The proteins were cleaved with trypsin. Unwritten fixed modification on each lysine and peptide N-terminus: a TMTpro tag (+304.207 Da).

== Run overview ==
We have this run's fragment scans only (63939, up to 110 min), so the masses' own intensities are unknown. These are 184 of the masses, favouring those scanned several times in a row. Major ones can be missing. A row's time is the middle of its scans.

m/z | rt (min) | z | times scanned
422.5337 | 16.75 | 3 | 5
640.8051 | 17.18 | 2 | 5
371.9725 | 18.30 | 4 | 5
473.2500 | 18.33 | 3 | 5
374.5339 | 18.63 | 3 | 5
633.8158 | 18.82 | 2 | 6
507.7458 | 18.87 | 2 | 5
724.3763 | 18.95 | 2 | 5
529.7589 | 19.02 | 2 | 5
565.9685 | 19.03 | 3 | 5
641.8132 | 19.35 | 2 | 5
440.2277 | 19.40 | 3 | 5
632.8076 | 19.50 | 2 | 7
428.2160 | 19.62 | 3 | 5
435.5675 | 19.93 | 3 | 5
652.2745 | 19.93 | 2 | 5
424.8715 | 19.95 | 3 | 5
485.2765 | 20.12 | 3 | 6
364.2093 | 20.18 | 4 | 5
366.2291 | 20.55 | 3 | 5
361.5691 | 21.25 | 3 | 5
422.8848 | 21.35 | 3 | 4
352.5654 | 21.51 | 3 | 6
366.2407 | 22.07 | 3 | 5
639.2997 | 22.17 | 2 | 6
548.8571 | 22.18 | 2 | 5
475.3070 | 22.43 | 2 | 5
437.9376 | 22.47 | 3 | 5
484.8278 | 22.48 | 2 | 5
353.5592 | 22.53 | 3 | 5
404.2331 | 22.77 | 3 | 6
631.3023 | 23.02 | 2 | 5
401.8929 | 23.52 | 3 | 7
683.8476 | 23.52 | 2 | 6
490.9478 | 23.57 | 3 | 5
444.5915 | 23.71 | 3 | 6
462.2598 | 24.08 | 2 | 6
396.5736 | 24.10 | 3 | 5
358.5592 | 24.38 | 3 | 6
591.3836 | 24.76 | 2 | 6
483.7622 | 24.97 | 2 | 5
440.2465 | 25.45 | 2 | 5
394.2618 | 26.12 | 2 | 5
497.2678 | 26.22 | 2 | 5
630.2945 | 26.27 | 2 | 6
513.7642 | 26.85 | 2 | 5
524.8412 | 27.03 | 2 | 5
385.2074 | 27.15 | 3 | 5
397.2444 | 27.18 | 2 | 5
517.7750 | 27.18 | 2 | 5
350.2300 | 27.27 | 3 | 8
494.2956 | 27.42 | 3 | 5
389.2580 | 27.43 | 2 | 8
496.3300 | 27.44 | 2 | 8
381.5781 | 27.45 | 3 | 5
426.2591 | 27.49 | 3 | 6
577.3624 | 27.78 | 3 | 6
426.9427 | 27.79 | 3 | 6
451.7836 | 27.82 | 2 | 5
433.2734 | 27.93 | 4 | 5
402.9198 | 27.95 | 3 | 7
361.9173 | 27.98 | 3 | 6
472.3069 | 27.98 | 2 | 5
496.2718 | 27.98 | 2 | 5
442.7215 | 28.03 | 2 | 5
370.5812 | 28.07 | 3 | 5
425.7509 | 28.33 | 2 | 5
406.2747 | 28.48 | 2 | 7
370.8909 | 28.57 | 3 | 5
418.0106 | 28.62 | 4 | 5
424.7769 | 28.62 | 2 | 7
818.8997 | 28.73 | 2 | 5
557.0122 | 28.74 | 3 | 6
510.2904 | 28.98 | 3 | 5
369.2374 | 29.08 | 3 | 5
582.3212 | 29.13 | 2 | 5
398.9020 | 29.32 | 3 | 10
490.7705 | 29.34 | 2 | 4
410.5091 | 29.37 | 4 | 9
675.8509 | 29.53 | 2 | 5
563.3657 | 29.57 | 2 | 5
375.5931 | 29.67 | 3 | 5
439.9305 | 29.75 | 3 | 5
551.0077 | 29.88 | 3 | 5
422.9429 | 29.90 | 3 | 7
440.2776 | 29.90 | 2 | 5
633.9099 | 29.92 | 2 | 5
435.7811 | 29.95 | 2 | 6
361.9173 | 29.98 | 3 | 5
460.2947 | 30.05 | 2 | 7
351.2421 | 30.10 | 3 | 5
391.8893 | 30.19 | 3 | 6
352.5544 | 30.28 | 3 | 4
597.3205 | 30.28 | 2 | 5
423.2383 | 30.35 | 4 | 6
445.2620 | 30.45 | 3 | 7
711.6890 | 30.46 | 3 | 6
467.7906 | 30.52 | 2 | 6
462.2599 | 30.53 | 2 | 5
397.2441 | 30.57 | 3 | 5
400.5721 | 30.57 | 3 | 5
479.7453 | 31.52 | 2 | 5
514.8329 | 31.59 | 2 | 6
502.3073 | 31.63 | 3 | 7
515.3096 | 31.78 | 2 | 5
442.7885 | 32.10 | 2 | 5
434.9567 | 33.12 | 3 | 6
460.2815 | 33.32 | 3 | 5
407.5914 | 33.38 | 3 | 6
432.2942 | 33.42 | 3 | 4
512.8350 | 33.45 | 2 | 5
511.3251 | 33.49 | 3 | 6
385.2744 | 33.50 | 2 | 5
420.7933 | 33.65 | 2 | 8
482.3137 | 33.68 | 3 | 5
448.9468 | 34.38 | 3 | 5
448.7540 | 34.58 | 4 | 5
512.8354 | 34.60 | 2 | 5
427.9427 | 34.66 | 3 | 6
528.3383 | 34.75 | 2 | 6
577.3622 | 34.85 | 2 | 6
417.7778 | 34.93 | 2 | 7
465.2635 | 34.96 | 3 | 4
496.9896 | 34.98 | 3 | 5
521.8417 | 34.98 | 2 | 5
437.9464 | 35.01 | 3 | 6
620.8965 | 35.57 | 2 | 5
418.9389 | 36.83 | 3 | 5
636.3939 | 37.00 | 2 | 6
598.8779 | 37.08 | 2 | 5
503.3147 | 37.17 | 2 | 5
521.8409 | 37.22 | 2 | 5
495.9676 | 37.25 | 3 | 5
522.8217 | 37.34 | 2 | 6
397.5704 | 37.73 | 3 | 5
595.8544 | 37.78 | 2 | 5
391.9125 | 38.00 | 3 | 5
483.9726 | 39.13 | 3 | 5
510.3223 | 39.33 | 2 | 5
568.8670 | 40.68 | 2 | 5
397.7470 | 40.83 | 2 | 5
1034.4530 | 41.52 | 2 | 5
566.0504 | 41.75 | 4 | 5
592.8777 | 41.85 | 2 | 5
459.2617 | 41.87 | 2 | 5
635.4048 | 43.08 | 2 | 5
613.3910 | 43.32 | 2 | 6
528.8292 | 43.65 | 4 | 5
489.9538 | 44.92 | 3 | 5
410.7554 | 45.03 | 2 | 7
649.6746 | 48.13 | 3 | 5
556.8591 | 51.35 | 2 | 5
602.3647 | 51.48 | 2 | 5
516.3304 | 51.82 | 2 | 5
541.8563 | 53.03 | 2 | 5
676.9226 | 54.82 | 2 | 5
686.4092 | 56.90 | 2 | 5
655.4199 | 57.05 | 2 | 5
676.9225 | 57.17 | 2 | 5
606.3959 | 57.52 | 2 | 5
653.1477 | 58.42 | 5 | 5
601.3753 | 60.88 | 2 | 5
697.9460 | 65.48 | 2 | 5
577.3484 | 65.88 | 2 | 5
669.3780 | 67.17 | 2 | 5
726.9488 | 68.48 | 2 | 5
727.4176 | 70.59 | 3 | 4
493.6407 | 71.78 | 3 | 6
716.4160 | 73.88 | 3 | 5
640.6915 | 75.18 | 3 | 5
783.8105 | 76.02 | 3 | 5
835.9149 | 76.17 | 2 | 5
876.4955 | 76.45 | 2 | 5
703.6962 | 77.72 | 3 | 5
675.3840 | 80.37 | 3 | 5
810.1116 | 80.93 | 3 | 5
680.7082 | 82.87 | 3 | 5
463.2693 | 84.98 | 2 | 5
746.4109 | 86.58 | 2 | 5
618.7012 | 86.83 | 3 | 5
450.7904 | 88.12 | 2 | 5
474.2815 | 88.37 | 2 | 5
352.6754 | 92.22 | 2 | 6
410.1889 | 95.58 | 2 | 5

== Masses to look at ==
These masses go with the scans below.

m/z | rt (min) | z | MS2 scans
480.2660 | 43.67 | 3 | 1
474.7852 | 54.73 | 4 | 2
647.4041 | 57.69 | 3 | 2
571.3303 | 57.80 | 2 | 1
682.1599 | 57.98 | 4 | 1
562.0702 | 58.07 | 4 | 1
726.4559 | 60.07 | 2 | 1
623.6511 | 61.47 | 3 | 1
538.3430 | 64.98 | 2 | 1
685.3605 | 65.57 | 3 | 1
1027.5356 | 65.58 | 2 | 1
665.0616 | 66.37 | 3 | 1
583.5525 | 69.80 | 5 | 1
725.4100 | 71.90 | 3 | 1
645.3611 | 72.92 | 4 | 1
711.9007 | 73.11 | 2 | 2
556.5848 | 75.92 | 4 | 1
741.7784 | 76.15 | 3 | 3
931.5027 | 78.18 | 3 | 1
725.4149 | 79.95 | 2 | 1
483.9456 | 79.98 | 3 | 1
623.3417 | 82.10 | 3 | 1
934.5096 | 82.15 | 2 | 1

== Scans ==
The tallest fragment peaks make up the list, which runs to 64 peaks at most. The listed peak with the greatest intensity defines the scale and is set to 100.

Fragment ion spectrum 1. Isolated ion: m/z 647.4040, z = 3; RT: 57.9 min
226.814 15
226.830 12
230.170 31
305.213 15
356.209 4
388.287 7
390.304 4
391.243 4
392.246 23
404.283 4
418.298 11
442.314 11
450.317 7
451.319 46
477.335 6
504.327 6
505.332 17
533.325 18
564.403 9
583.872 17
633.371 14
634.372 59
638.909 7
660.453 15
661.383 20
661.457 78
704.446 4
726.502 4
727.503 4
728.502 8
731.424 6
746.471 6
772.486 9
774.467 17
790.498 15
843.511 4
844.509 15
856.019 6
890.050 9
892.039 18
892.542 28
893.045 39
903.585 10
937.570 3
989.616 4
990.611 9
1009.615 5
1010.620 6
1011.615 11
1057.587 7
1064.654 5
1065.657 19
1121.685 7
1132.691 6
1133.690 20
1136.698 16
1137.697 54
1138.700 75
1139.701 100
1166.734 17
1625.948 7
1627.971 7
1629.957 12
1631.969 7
First choice: LDQLPADKK
How sure: high, 99%
Marked peaks: 451.319 = y1, 442.314 = y2^2+, 1166.734 = y5, 583.872 = y5^2+, 704.446 = y7^2+, 418.298 = b1, 533.325 = b2, 661.383 = b3, 774.467 = b4, 1057.587 = b7, 390.304 = a1, 505.332 = a2, 746.471 = a4, 305.213 = cleaved tag

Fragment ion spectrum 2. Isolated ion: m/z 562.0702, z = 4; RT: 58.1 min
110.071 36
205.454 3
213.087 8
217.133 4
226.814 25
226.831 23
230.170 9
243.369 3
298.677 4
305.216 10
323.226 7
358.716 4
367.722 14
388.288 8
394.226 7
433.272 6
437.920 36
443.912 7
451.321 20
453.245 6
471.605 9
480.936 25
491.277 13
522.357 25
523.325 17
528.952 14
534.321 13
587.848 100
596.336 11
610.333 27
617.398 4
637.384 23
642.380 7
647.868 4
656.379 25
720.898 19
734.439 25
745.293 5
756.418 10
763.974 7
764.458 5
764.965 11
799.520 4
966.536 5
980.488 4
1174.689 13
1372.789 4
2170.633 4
First choice: RTAWLLEHEAPDAK
How sure: high, 99%
Marked peaks: 451.321 = y1, 522.357 = y2, 637.384 = y3, 734.439 = y4, 367.722 = y4^2+, 523.325 = b6^2+, 1174.689 = b7, 587.848 = b7^2+, 656.379 = b8^2+, 437.920 = b8^3+, 720.898 = b9^2+, 480.936 = b9^3+, 756.418 = b10^2+, 358.716 = y4-H2O^2+, 647.868 = b8-NH3^2+, 213.087 = PD internal, 110.071 = imm H, 305.216 = cleaved tag

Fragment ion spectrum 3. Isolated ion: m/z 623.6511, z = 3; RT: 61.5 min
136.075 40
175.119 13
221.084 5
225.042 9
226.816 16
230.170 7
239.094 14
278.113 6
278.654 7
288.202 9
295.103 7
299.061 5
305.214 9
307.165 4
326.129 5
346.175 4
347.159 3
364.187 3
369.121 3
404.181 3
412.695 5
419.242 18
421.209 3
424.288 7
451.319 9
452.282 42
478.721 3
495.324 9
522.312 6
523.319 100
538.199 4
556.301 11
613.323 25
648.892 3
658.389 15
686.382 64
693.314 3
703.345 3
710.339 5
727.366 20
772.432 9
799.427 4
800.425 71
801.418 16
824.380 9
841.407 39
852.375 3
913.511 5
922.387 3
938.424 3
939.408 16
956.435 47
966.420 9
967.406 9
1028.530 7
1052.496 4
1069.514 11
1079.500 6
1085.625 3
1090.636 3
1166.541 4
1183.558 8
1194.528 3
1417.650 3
First choice: FAYNIN(deam)NNGHMLR
How sure: high, 99%
Marked peaks: 175.119 = y1, 288.202 = y2, 419.242 = y3, 556.301 = y4, 278.654 = y4^2+, 613.323 = y5, 307.165 = y5^2+, 727.366 = y6, 364.187 = y6^2+, 841.407 = y7, 421.209 = y7^2+, 956.435 = y8, 478.721 = y8^2+, 1069.514 = y9, 1183.558 = y10, 1417.650 = y12, 452.282 = b1, 523.319 = b2, 686.382 = b3, 800.425 = b4, 913.511 = b5, 1028.530 = b6, 710.339 = y6-NH3, 824.380 = y7-NH3, 412.695 = y7-NH3^2+, 939.408 = y8-NH3, 1052.496 = y9-NH3, 1166.541 = y10-NH3, 424.288 = a1, 495.324 = a2, 658.389 = a3, 772.432 = a4, 278.113 = YN internal, 326.129 = GHM internal, 136.075 = imm Y, 305.214 = cleaved tag

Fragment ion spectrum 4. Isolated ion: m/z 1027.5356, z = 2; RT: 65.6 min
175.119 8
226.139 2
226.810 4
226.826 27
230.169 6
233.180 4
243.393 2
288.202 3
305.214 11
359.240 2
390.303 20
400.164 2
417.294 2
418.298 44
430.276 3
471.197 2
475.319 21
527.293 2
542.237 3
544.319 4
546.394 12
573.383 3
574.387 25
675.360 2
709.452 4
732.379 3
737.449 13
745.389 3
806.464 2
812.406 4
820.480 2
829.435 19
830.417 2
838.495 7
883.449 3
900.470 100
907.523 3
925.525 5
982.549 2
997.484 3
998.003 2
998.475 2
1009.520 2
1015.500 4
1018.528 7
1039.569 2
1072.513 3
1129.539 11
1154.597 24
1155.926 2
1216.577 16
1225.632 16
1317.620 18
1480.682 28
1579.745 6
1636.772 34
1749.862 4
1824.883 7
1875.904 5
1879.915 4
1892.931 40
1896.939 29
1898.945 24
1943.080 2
First choice: IGVYTSGGDAPGMNAAIR
How sure: high, 99%
Marked peaks: 175.119 = y1, 288.202 = y2, 359.240 = y3, 430.276 = y4, 544.319 = y5, 675.360 = y6, 732.379 = y7, 829.435 = y8, 900.470 = y9, 1015.500 = y10, 1072.513 = y11, 1129.539 = y12, 1216.577 = y13, 1317.620 = y14, 1480.682 = y15, 1579.745 = y16, 1636.772 = y17, 418.298 = b1, 475.319 = b2, 574.387 = b3, 737.449 = b4, 838.495 = b5, 925.525 = b6, 982.549 = b7, 1039.569 = b8, 1154.597 = b9, 1225.632 = b10, 527.293 = y5-NH3, 812.406 = y8-NH3, 883.449 = y9-NH3, 997.484 = y10-H2O, 998.475 = y10-NH3, 820.480 = b5-H2O, 907.523 = b6-H2O, 390.303 = a1, 546.394 = a3, 709.452 = a4, 1018.528 = prec-H2O^2+, 400.164 = PGMN internal, 542.237 = PGMNAA internal, 305.214 = cleaved tag

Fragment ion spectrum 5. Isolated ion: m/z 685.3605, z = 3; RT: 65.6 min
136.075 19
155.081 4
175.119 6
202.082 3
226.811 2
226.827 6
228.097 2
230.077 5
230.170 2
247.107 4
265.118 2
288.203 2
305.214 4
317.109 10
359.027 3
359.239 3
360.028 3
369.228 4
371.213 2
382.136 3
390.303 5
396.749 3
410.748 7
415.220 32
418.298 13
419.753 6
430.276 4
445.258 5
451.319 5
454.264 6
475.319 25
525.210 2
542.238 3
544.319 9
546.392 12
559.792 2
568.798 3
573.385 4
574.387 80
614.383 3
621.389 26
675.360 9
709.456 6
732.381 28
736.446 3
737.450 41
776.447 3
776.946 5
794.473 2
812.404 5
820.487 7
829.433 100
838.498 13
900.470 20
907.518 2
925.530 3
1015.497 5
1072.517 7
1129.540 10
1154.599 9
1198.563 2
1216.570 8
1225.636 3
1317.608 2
Same neutral mass as scan 4, in a different charge state and at about the same time. Shared peaks include scan 4's y7, y8, y9, y10, y11, y12, y13 and y14.
First choice: IGVYTSGGDAPGMNAAIR
How sure: high, 99%
Marked peaks: 175.119 = y1, 288.203 = y2, 359.239 = y3, 430.276 = y4, 544.319 = y5, 675.360 = y6, 732.381 = y7, 829.433 = y8, 415.220 = y8^2+, 900.470 = y9, 1015.497 = y10, 1072.517 = y11, 1129.540 = y12, 1216.570 = y13, 1317.608 = y14, 418.298 = b1, 475.319 = b2, 574.387 = b3, 737.450 = b4, 838.498 = b5, 925.530 = b6, 1154.599 = b9, 1225.636 = b10, 812.404 = y8-NH3, 1198.563 = y13-H2O, 820.487 = b5-H2O, 907.518 = b6-H2O, 390.303 = a1, 546.392 = a3, 709.456 = a4, 155.081 = PG internal, 202.082 = SGG internal, 230.077 = GGD internal, 247.107 = YT-H2O internal, 265.118 = YT internal, 317.109 = SGGD internal, 542.238 = PGMNAA internal, 136.075 = imm Y, 305.214 = cleaved tag

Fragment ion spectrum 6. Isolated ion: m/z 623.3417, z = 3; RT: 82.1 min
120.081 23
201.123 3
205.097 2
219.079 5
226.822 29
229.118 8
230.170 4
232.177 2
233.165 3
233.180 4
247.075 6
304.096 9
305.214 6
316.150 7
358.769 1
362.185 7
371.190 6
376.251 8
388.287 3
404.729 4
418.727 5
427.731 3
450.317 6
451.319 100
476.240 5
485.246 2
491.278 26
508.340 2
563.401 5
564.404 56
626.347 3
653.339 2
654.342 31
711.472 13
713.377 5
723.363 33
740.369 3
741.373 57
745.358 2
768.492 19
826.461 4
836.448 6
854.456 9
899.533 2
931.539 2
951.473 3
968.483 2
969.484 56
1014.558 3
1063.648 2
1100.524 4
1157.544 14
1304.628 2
First choice: ADYSIDMGFIK
How sure: high, 99%
Marked peaks: 451.319 = y1, 564.404 = y2, 711.472 = y3, 768.492 = y4, 899.533 = y5, 1014.558 = y6, 376.251 = b1, 491.278 = b2, 654.342 = b3, 741.373 = b4, 854.456 = b5, 969.484 = b6, 1100.524 = b7, 1157.544 = b8, 723.363 = b4-H2O, 836.448 = b5-H2O, 951.473 = b6-H2O, 626.347 = a3, 713.377 = a4, 826.461 = a5, 201.123 = SI internal, 205.097 = GF internal, 219.079 = DM-CO internal, 229.118 = ID internal, 247.075 = DM internal, 304.096 = DMG internal, 316.150 = SID internal, 120.081 = imm F, 305.214 = cleaved tag

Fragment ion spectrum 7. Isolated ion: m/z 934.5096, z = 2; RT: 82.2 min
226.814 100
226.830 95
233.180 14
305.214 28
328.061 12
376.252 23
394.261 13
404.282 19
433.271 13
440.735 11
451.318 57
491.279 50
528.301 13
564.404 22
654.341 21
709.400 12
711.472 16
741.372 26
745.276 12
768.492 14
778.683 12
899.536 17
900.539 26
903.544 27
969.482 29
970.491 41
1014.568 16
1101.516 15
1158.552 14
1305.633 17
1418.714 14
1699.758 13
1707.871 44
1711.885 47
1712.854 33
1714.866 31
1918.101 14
The same neutral mass as scan 6, in a different charge state and at about the same time. The peaks in common include scan 6's b4, b6, y1, y2, y3, y4, y5 and y6.
First choice: ADYSIDMGFIK
How sure: high, 99%
Marked peaks: 451.318 = y1, 564.404 = y2, 711.472 = y3, 768.492 = y4, 899.536 = y5, 1014.568 = y6, 376.252 = b1, 491.279 = b2, 654.341 = b3, 741.372 = b4, 969.482 = b6, 305.214 = cleaved tag

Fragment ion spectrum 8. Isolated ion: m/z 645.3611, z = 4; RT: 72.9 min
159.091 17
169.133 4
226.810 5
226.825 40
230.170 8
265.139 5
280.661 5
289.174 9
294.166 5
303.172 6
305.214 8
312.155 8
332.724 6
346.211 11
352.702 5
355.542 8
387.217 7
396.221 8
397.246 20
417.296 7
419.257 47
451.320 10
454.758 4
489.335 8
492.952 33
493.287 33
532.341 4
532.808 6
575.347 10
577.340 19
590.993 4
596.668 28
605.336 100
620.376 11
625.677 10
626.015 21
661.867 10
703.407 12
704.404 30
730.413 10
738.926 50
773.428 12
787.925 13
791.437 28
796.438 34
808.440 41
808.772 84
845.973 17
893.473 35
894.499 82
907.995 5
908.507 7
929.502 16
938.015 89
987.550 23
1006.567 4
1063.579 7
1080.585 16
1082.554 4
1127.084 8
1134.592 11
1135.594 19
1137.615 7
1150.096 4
First choice: NWVSPVDAIVERDEKGR
How sure: high, 99%
Marked peaks: 332.724 = y3^2+, 397.246 = y4^2+, 908.507 = y5, 454.758 = y5^2+, 532.808 = y6^2+, 355.542 = y6^3+, 703.407 = y9^2+, 738.926 = y10^2+, 492.952 = y10^3+, 796.438 = y11^2+, 845.973 = y12^2+, 894.499 = y13^2+, 596.668 = y13^3+, 938.015 = y14^2+, 625.677 = y14^3+, 1080.585 = y16^2+, 419.257 = b1, 605.336 = b2, 704.404 = b3, 791.437 = b4, 987.550 = b6, 893.473 = b13^2+, 730.413 = y10-NH3^2+, 787.925 = y11-NH3^2+, 929.502 = y14-NH3^2+, 773.428 = b4-H2O, 577.340 = a2, 312.155 = PVD internal, 159.091 = imm W, 305.214 = cleaved tag, 493.287 = y10^3+ M+1, 626.015 = y14^3+ M+1

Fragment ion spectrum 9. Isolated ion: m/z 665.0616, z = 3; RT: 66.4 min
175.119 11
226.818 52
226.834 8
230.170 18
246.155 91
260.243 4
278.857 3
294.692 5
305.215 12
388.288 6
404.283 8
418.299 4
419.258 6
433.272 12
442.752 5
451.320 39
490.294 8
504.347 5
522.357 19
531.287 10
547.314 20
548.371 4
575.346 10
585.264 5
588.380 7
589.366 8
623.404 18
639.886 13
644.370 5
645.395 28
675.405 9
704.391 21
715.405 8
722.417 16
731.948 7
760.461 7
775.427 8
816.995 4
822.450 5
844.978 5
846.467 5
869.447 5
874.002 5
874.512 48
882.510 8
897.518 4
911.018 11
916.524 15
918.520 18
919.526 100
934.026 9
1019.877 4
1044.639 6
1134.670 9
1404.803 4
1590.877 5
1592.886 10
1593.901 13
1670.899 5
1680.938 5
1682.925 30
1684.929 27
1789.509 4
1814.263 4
First choice: NAVDAAKALGIDAR
How sure: high, 99%
Marked peaks: 175.119 = y1, 246.155 = y2, 531.287 = y5, 644.370 = y6, 715.405 = y7, 645.395 = y10^2+, 1404.803 = y11, 419.258 = b1, 490.294 = b2, 589.366 = b3, 704.391 = b4, 775.427 = b5, 846.467 = b6, 639.886 = b7^2+, 675.405 = b8^2+, 731.948 = b9^2+, 760.461 = b10^2+, 816.995 = b11^2+, 874.512 = b12^2+, 305.215 = cleaved tag

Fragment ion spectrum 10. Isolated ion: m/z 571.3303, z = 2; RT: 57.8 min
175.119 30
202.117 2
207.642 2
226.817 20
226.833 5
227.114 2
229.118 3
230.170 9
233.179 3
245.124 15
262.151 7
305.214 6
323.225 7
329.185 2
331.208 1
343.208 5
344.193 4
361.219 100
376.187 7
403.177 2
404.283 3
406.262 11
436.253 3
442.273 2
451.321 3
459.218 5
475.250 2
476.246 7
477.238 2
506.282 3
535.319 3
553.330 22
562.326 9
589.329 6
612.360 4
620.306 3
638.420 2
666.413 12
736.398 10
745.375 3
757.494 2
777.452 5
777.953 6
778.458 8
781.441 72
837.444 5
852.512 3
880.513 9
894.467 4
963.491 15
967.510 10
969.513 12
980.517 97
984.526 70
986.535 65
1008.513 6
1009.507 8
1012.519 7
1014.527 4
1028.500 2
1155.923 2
First choice: TFIDVSR
How sure: high, 99%
Marked peaks: 175.119 = y1, 262.151 = y2, 361.219 = y3, 476.246 = y4, 589.329 = y5, 736.398 = y6, 406.262 = b1, 553.330 = b2, 666.413 = b3, 781.441 = b4, 880.513 = b5, 245.124 = y2-NH3, 343.208 = y3-H2O, 344.193 = y3-NH3, 459.218 = y4-NH3, 535.319 = b2-H2O, 638.420 = a3, 852.512 = a5, 562.326 = prec-H2O^2+, 229.118 = ID internal, 376.187 = FID internal, 305.214 = cleaved tag

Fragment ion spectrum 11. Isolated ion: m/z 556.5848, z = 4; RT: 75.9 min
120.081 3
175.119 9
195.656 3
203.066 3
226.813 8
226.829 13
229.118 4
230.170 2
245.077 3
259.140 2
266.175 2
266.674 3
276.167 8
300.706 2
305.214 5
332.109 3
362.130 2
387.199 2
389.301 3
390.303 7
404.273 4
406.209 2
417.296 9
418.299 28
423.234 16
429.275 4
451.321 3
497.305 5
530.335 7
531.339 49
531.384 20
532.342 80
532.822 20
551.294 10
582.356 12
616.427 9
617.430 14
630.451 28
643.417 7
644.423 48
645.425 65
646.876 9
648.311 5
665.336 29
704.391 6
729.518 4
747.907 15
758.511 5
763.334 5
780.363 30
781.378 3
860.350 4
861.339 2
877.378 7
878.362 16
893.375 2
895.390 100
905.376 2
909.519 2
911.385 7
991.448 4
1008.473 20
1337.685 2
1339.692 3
First choice: IIVVSDEVAADTVRK
How sure: high, 99%
Marked peaks: 451.321 = y1, 404.273 = y4^2+, 497.305 = y6^2+, 532.822 = y7^2+, 582.356 = y8^2+, 646.876 = y9^2+, 704.391 = y10^2+, 747.907 = y11^2+, 418.299 = b1, 531.384 = b2, 630.451 = b3, 729.518 = b4, 390.303 = a1, 305.214 = cleaved tag

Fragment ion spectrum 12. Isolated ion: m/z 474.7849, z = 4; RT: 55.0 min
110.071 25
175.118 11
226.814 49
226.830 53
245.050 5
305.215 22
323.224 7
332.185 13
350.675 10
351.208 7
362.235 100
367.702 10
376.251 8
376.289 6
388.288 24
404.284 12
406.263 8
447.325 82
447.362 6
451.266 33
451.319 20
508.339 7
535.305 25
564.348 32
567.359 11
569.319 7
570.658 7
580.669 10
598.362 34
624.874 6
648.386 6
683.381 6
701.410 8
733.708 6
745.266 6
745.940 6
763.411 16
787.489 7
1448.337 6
First choice: TEIDKHIYLR
How sure: high, 99%
Marked peaks: 175.118 = y1, 451.266 = y3, 564.348 = y4, 701.410 = y5, 351.208 = y5^2+, 567.359 = y6^2+, 624.874 = y7^2+, 745.940 = y9^2+, 406.263 = b1, 535.305 = b2, 648.386 = b3, 763.411 = b4, 598.362 = b5^2+, 110.071 = imm H, 305.215 = cleaved tag

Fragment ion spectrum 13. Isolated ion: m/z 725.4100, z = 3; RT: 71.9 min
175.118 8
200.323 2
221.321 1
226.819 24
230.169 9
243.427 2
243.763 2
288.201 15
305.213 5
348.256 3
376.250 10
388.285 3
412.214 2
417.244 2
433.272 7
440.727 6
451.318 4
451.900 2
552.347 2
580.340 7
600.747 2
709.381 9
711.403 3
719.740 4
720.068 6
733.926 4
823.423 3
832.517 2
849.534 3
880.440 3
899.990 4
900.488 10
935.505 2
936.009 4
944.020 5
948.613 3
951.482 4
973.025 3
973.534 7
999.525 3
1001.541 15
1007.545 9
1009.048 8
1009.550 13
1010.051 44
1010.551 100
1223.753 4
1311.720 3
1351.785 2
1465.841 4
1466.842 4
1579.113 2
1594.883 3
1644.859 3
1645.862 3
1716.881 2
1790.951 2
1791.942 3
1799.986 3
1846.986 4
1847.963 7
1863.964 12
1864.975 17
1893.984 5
First choice: AGFENGAQFVKELR
How sure: high, 99%
Marked peaks: 175.118 = y1, 288.201 = y2, 417.244 = y3, 948.613 = y5, 1351.785 = y9, 1465.841 = y10, 1594.883 = y11, 899.990 = y13^2+, 376.250 = b1, 433.272 = b2, 580.340 = b3, 709.381 = b4, 823.423 = b5, 880.440 = b6, 951.482 = b7, 944.020 = b12^2+, 832.517 = y4-NH3, 935.505 = b12-NH3^2+, 348.256 = a1, 552.347 = a3, 719.740 = prec-NH3^3+, 305.213 = cleaved tag, 720.068 = prec-NH3^3+ M+1, 936.009 = b12-NH3^2+ M+1, 1466.842 = y10 M+1

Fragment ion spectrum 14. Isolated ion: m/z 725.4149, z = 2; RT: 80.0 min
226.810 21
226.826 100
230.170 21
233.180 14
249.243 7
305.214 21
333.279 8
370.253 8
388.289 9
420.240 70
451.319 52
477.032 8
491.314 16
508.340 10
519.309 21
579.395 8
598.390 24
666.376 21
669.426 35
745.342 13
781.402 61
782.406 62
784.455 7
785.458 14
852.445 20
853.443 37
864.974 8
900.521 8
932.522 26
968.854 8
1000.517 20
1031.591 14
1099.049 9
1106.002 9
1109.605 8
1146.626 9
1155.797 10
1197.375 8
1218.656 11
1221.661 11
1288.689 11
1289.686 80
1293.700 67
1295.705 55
First choice: DVFDAFK
How sure: high, 99%
Marked peaks: 451.319 = y1, 598.390 = y2, 669.426 = y3, 784.455 = y4, 420.240 = b1, 519.309 = b2, 666.376 = b3, 781.402 = b4, 852.445 = b5, 491.314 = a2, 305.214 = cleaved tag, 782.406 = b4 M+1

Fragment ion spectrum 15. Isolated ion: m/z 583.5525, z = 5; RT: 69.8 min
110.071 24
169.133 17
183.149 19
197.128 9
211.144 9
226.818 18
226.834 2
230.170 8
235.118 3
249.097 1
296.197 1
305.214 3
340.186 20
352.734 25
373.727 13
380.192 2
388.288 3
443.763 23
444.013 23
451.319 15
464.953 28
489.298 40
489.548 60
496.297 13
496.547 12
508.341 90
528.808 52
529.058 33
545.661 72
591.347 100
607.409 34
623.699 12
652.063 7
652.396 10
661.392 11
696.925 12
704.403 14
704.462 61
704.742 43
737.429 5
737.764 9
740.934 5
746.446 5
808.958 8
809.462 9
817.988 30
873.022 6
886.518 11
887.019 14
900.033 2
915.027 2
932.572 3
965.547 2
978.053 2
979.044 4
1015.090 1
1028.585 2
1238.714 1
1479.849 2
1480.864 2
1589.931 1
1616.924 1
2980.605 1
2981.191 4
First choice: RGLDVKDLEHPIEVPVGK
How sure: high, 99%
Marked peaks: 451.319 = y1, 508.341 = y2, 607.409 = y3, 704.462 = y4, 352.734 = y4^2+, 932.572 = y6, 746.446 = b4, 373.727 = b4^2+, 696.925 = b7^2+, 464.953 = b7^3+, 817.988 = b9^2+, 545.661 = b9^3+, 886.518 = b10^2+, 591.347 = b10^3+, 623.699 = b11^3+, 661.392 = b12^3+, 704.403 = b13^3+, 737.429 = b14^3+, 169.133 = VP-CO internal, 183.149 = PI-CO internal, 197.128 = VP internal, 211.144 = PI internal, 235.118 = HP internal, 296.197 = VPV internal, 340.186 = PIE internal, 380.192 = LEH internal, 110.071 = imm H, 305.214 = cleaved tag, 737.764 = b14^3+ M+1, 887.019 = b10^2+ M+1

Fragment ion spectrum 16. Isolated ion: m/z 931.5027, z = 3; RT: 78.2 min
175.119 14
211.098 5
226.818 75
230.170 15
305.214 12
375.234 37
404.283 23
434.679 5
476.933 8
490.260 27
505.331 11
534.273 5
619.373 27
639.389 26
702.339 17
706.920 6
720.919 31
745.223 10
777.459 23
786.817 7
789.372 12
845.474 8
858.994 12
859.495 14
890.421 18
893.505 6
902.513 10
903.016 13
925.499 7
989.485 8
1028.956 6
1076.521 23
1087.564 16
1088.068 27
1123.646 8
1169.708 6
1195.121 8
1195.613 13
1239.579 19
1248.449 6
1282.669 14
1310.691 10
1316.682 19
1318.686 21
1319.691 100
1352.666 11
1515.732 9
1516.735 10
First choice: VTNPEKYLYSVTSPDDSLR
How sure: high, 99%
Marked peaks: 175.119 = y1, 375.234 = y3, 490.260 = y4, 702.339 = y6, 789.372 = y7, 890.421 = y8, 989.485 = y9, 1076.521 = y10, 1239.579 = y11, 1352.666 = y12, 1515.732 = y13, 1087.564 = y16^2+, 1195.121 = y18^2+, 404.283 = b1, 505.331 = b2, 619.373 = b3, 845.474 = b5, 639.389 = b6^2+, 720.919 = b7^2+, 777.459 = b8^2+, 858.994 = b9^2+, 902.513 = b10^2+, 893.505 = b10-H2O^2+, 925.499 = prec-H2O^3+, 305.214 = cleaved tag, 859.495 = b9^2+ M+1, 903.016 = b10^2+ M+1, 1088.068 = y16^2+ M+1, 1195.613 = y18^2+ M+1, 1516.735 = y13 M+1

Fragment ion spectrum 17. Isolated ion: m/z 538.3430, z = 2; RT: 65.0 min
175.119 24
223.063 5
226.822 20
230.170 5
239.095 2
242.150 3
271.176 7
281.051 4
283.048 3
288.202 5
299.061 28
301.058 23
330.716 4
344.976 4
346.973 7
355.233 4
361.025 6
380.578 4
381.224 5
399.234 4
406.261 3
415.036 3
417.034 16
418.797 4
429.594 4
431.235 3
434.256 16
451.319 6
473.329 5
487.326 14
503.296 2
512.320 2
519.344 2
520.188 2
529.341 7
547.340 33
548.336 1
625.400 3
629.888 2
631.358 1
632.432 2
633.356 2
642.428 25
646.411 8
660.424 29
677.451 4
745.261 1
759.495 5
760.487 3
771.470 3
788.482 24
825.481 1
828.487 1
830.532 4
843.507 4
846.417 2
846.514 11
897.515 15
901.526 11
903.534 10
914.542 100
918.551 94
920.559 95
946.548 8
First choice: ELVAAIR
How sure: fairly high, 90%
Marked peaks: 175.119 = y1, 288.202 = y2, 529.341 = y5, 642.428 = y6, 434.256 = b1, 547.340 = b2, 646.411 = b3, 788.482 = b5, 271.176 = y2-NH3, 512.320 = y5-NH3, 625.400 = y6-NH3, 406.261 = a1, 519.344 = a2, 760.487 = a5, 242.150 = VAA internal, 355.233 = LVAA internal

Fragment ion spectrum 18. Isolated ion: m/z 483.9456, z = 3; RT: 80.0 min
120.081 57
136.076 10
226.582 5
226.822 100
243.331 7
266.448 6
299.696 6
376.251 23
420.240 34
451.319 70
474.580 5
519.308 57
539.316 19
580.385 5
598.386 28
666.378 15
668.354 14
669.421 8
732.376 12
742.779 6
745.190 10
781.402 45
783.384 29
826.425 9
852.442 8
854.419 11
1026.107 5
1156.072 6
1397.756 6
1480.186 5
Same neutral mass as scan 14, in a different charge state and at about the same time. Recurring here: scan 14's b1, b2, b3, b4, b5, y1, y2 and y3.
First choice: DVFDAFK
How sure: high, 99%
Marked peaks: 451.319 = y1, 598.386 = y2, 299.696 = y2^2+, 669.421 = y3, 420.240 = b1, 519.308 = b2, 666.378 = b3, 781.402 = b4, 852.442 = b5, 120.081 = imm F

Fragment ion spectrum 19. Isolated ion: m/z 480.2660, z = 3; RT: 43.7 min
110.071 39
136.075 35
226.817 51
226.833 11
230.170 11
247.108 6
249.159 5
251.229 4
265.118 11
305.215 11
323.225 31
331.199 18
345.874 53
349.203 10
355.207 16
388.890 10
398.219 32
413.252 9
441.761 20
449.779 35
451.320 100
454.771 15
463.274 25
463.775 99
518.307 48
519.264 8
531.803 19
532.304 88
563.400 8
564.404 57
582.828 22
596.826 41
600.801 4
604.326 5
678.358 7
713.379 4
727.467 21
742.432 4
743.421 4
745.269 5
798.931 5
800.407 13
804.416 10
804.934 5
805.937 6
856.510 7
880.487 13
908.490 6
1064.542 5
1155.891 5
First choice: not identified

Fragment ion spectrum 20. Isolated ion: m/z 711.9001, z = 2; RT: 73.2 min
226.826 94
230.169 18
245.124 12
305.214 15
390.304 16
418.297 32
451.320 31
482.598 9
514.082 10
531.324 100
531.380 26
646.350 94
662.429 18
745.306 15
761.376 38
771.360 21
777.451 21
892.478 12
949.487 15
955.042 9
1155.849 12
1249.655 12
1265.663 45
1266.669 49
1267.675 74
First choice: LLMN(deam)DGLVSR
How sure: high, 99%
Marked peaks: 531.324 = y5, 646.350 = y6, 761.376 = y7, 418.297 = b1, 531.380 = b2, 662.429 = b3, 777.451 = b4, 892.478 = b5, 949.487 = b6, 245.124 = y2-NH3, 390.304 = a1, 305.214 = cleaved tag

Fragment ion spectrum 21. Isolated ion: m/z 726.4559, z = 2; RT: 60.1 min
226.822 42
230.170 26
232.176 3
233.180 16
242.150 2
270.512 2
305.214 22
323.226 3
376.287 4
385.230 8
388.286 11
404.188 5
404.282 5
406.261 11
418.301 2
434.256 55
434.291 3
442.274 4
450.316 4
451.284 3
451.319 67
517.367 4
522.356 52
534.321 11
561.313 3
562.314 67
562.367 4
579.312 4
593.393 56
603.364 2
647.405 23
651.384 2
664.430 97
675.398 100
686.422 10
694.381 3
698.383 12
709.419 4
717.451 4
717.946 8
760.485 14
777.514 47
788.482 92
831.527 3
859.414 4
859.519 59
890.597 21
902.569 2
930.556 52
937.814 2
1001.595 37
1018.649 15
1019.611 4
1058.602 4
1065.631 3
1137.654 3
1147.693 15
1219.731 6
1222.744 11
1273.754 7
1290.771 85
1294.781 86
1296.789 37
First choice: EQLIAAAK
How sure: high, 99%
Marked peaks: 451.319 = y1, 522.356 = y2, 593.393 = y3, 664.430 = y4, 777.514 = y5, 890.597 = y6, 1018.649 = y7, 434.256 = b1, 562.314 = b2, 675.398 = b3, 788.482 = b4, 859.519 = b5, 930.556 = b6, 1001.595 = b7, 434.291 = y1-NH3, 760.485 = y5-NH3, 406.261 = a1, 534.321 = a2, 647.405 = a3, 831.527 = a5, 717.451 = prec-H2O^2+, 717.946 = prec-NH3^2+, 242.150 = QL internal, 305.214 = cleaved tag

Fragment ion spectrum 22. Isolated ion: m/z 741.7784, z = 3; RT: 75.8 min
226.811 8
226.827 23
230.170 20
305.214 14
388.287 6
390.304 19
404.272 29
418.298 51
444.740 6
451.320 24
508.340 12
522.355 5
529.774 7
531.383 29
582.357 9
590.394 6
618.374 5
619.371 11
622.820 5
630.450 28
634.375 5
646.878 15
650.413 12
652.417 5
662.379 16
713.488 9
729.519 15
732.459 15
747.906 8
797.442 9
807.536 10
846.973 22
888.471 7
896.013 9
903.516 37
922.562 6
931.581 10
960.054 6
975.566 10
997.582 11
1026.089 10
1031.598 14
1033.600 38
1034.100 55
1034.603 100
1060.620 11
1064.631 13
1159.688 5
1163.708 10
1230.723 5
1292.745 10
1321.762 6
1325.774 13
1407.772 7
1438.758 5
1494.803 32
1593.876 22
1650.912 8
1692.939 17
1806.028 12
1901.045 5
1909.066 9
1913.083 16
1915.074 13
Same neutral mass as scan 11, in a different charge state and at about the same time. Recurring here: scan 11's b2, b3, b4, y1, y4^2+, y8^2+, y9^2+ and y11^2+.
First choice: IIVVSDEVAADTVRK
How sure: high, 99%
Marked peaks: 451.320 = y1, 807.536 = y4, 404.272 = y4^2+, 922.562 = y5, 1064.631 = y7, 1163.708 = y8, 582.357 = y8^2+, 1292.745 = y9, 646.878 = y9^2+, 1407.772 = y10, 1494.803 = y11, 747.906 = y11^2+, 1593.876 = y12, 797.442 = y12^2+, 1692.939 = y13, 846.973 = y13^2+, 1806.028 = y14, 903.516 = y14^2+, 418.298 = b1, 531.383 = b2, 630.450 = b3, 729.519 = b4, 931.581 = b6, 1060.620 = b7, 1159.688 = b8, 1230.723 = b9, 590.394 = y2-NH3, 390.304 = a1, 305.214 = cleaved tag

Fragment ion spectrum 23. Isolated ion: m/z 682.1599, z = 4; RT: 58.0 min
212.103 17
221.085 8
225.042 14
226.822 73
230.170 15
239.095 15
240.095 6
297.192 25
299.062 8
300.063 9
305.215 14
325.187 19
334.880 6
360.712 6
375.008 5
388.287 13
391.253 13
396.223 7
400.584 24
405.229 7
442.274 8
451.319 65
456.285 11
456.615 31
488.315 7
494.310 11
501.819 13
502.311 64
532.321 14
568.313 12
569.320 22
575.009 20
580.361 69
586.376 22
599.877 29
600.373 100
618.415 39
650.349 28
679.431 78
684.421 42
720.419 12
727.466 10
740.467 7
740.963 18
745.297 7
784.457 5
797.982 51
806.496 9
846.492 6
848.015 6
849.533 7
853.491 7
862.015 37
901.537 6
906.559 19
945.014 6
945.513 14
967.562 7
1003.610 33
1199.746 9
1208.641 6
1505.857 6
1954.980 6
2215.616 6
First choice: no peptide assigned

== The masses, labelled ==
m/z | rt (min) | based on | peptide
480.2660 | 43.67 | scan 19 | no label
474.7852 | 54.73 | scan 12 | TEIDKHIYLR
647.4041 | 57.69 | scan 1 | LDQLPADKK
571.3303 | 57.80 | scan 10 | TFIDVSR
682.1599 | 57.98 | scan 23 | no label
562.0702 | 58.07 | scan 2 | RTAWLLEHEAPDAK
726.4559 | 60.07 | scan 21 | EQLIAAAK
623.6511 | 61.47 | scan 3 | FAYNIN(deam)NNGHMLR
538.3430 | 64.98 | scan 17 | ELVAAIR
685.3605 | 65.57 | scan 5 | IGVYTSGGDAPGMNAAIR
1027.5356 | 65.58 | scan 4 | IGVYTSGGDAPGMNAAIR
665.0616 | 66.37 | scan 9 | NAVDAAKALGIDAR
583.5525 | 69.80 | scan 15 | RGLDVKDLEHPIEVPVGK
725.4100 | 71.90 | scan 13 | AGFENGAQFVKELR
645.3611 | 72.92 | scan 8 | NWVSPVDAIVERDEKGR
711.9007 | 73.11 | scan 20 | LLMN(deam)DGLVSR
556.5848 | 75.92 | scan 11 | IIVVSDEVAADTVRK
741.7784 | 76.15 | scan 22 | IIVVSDEVAADTVRK
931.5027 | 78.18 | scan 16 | VTNPEKYLYSVTSPDDSLR
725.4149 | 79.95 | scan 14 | DVFDAFK
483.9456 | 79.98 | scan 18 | DVFDAFK
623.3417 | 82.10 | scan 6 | ADYSIDMGFIK
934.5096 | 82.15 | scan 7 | ADYSIDMGFIK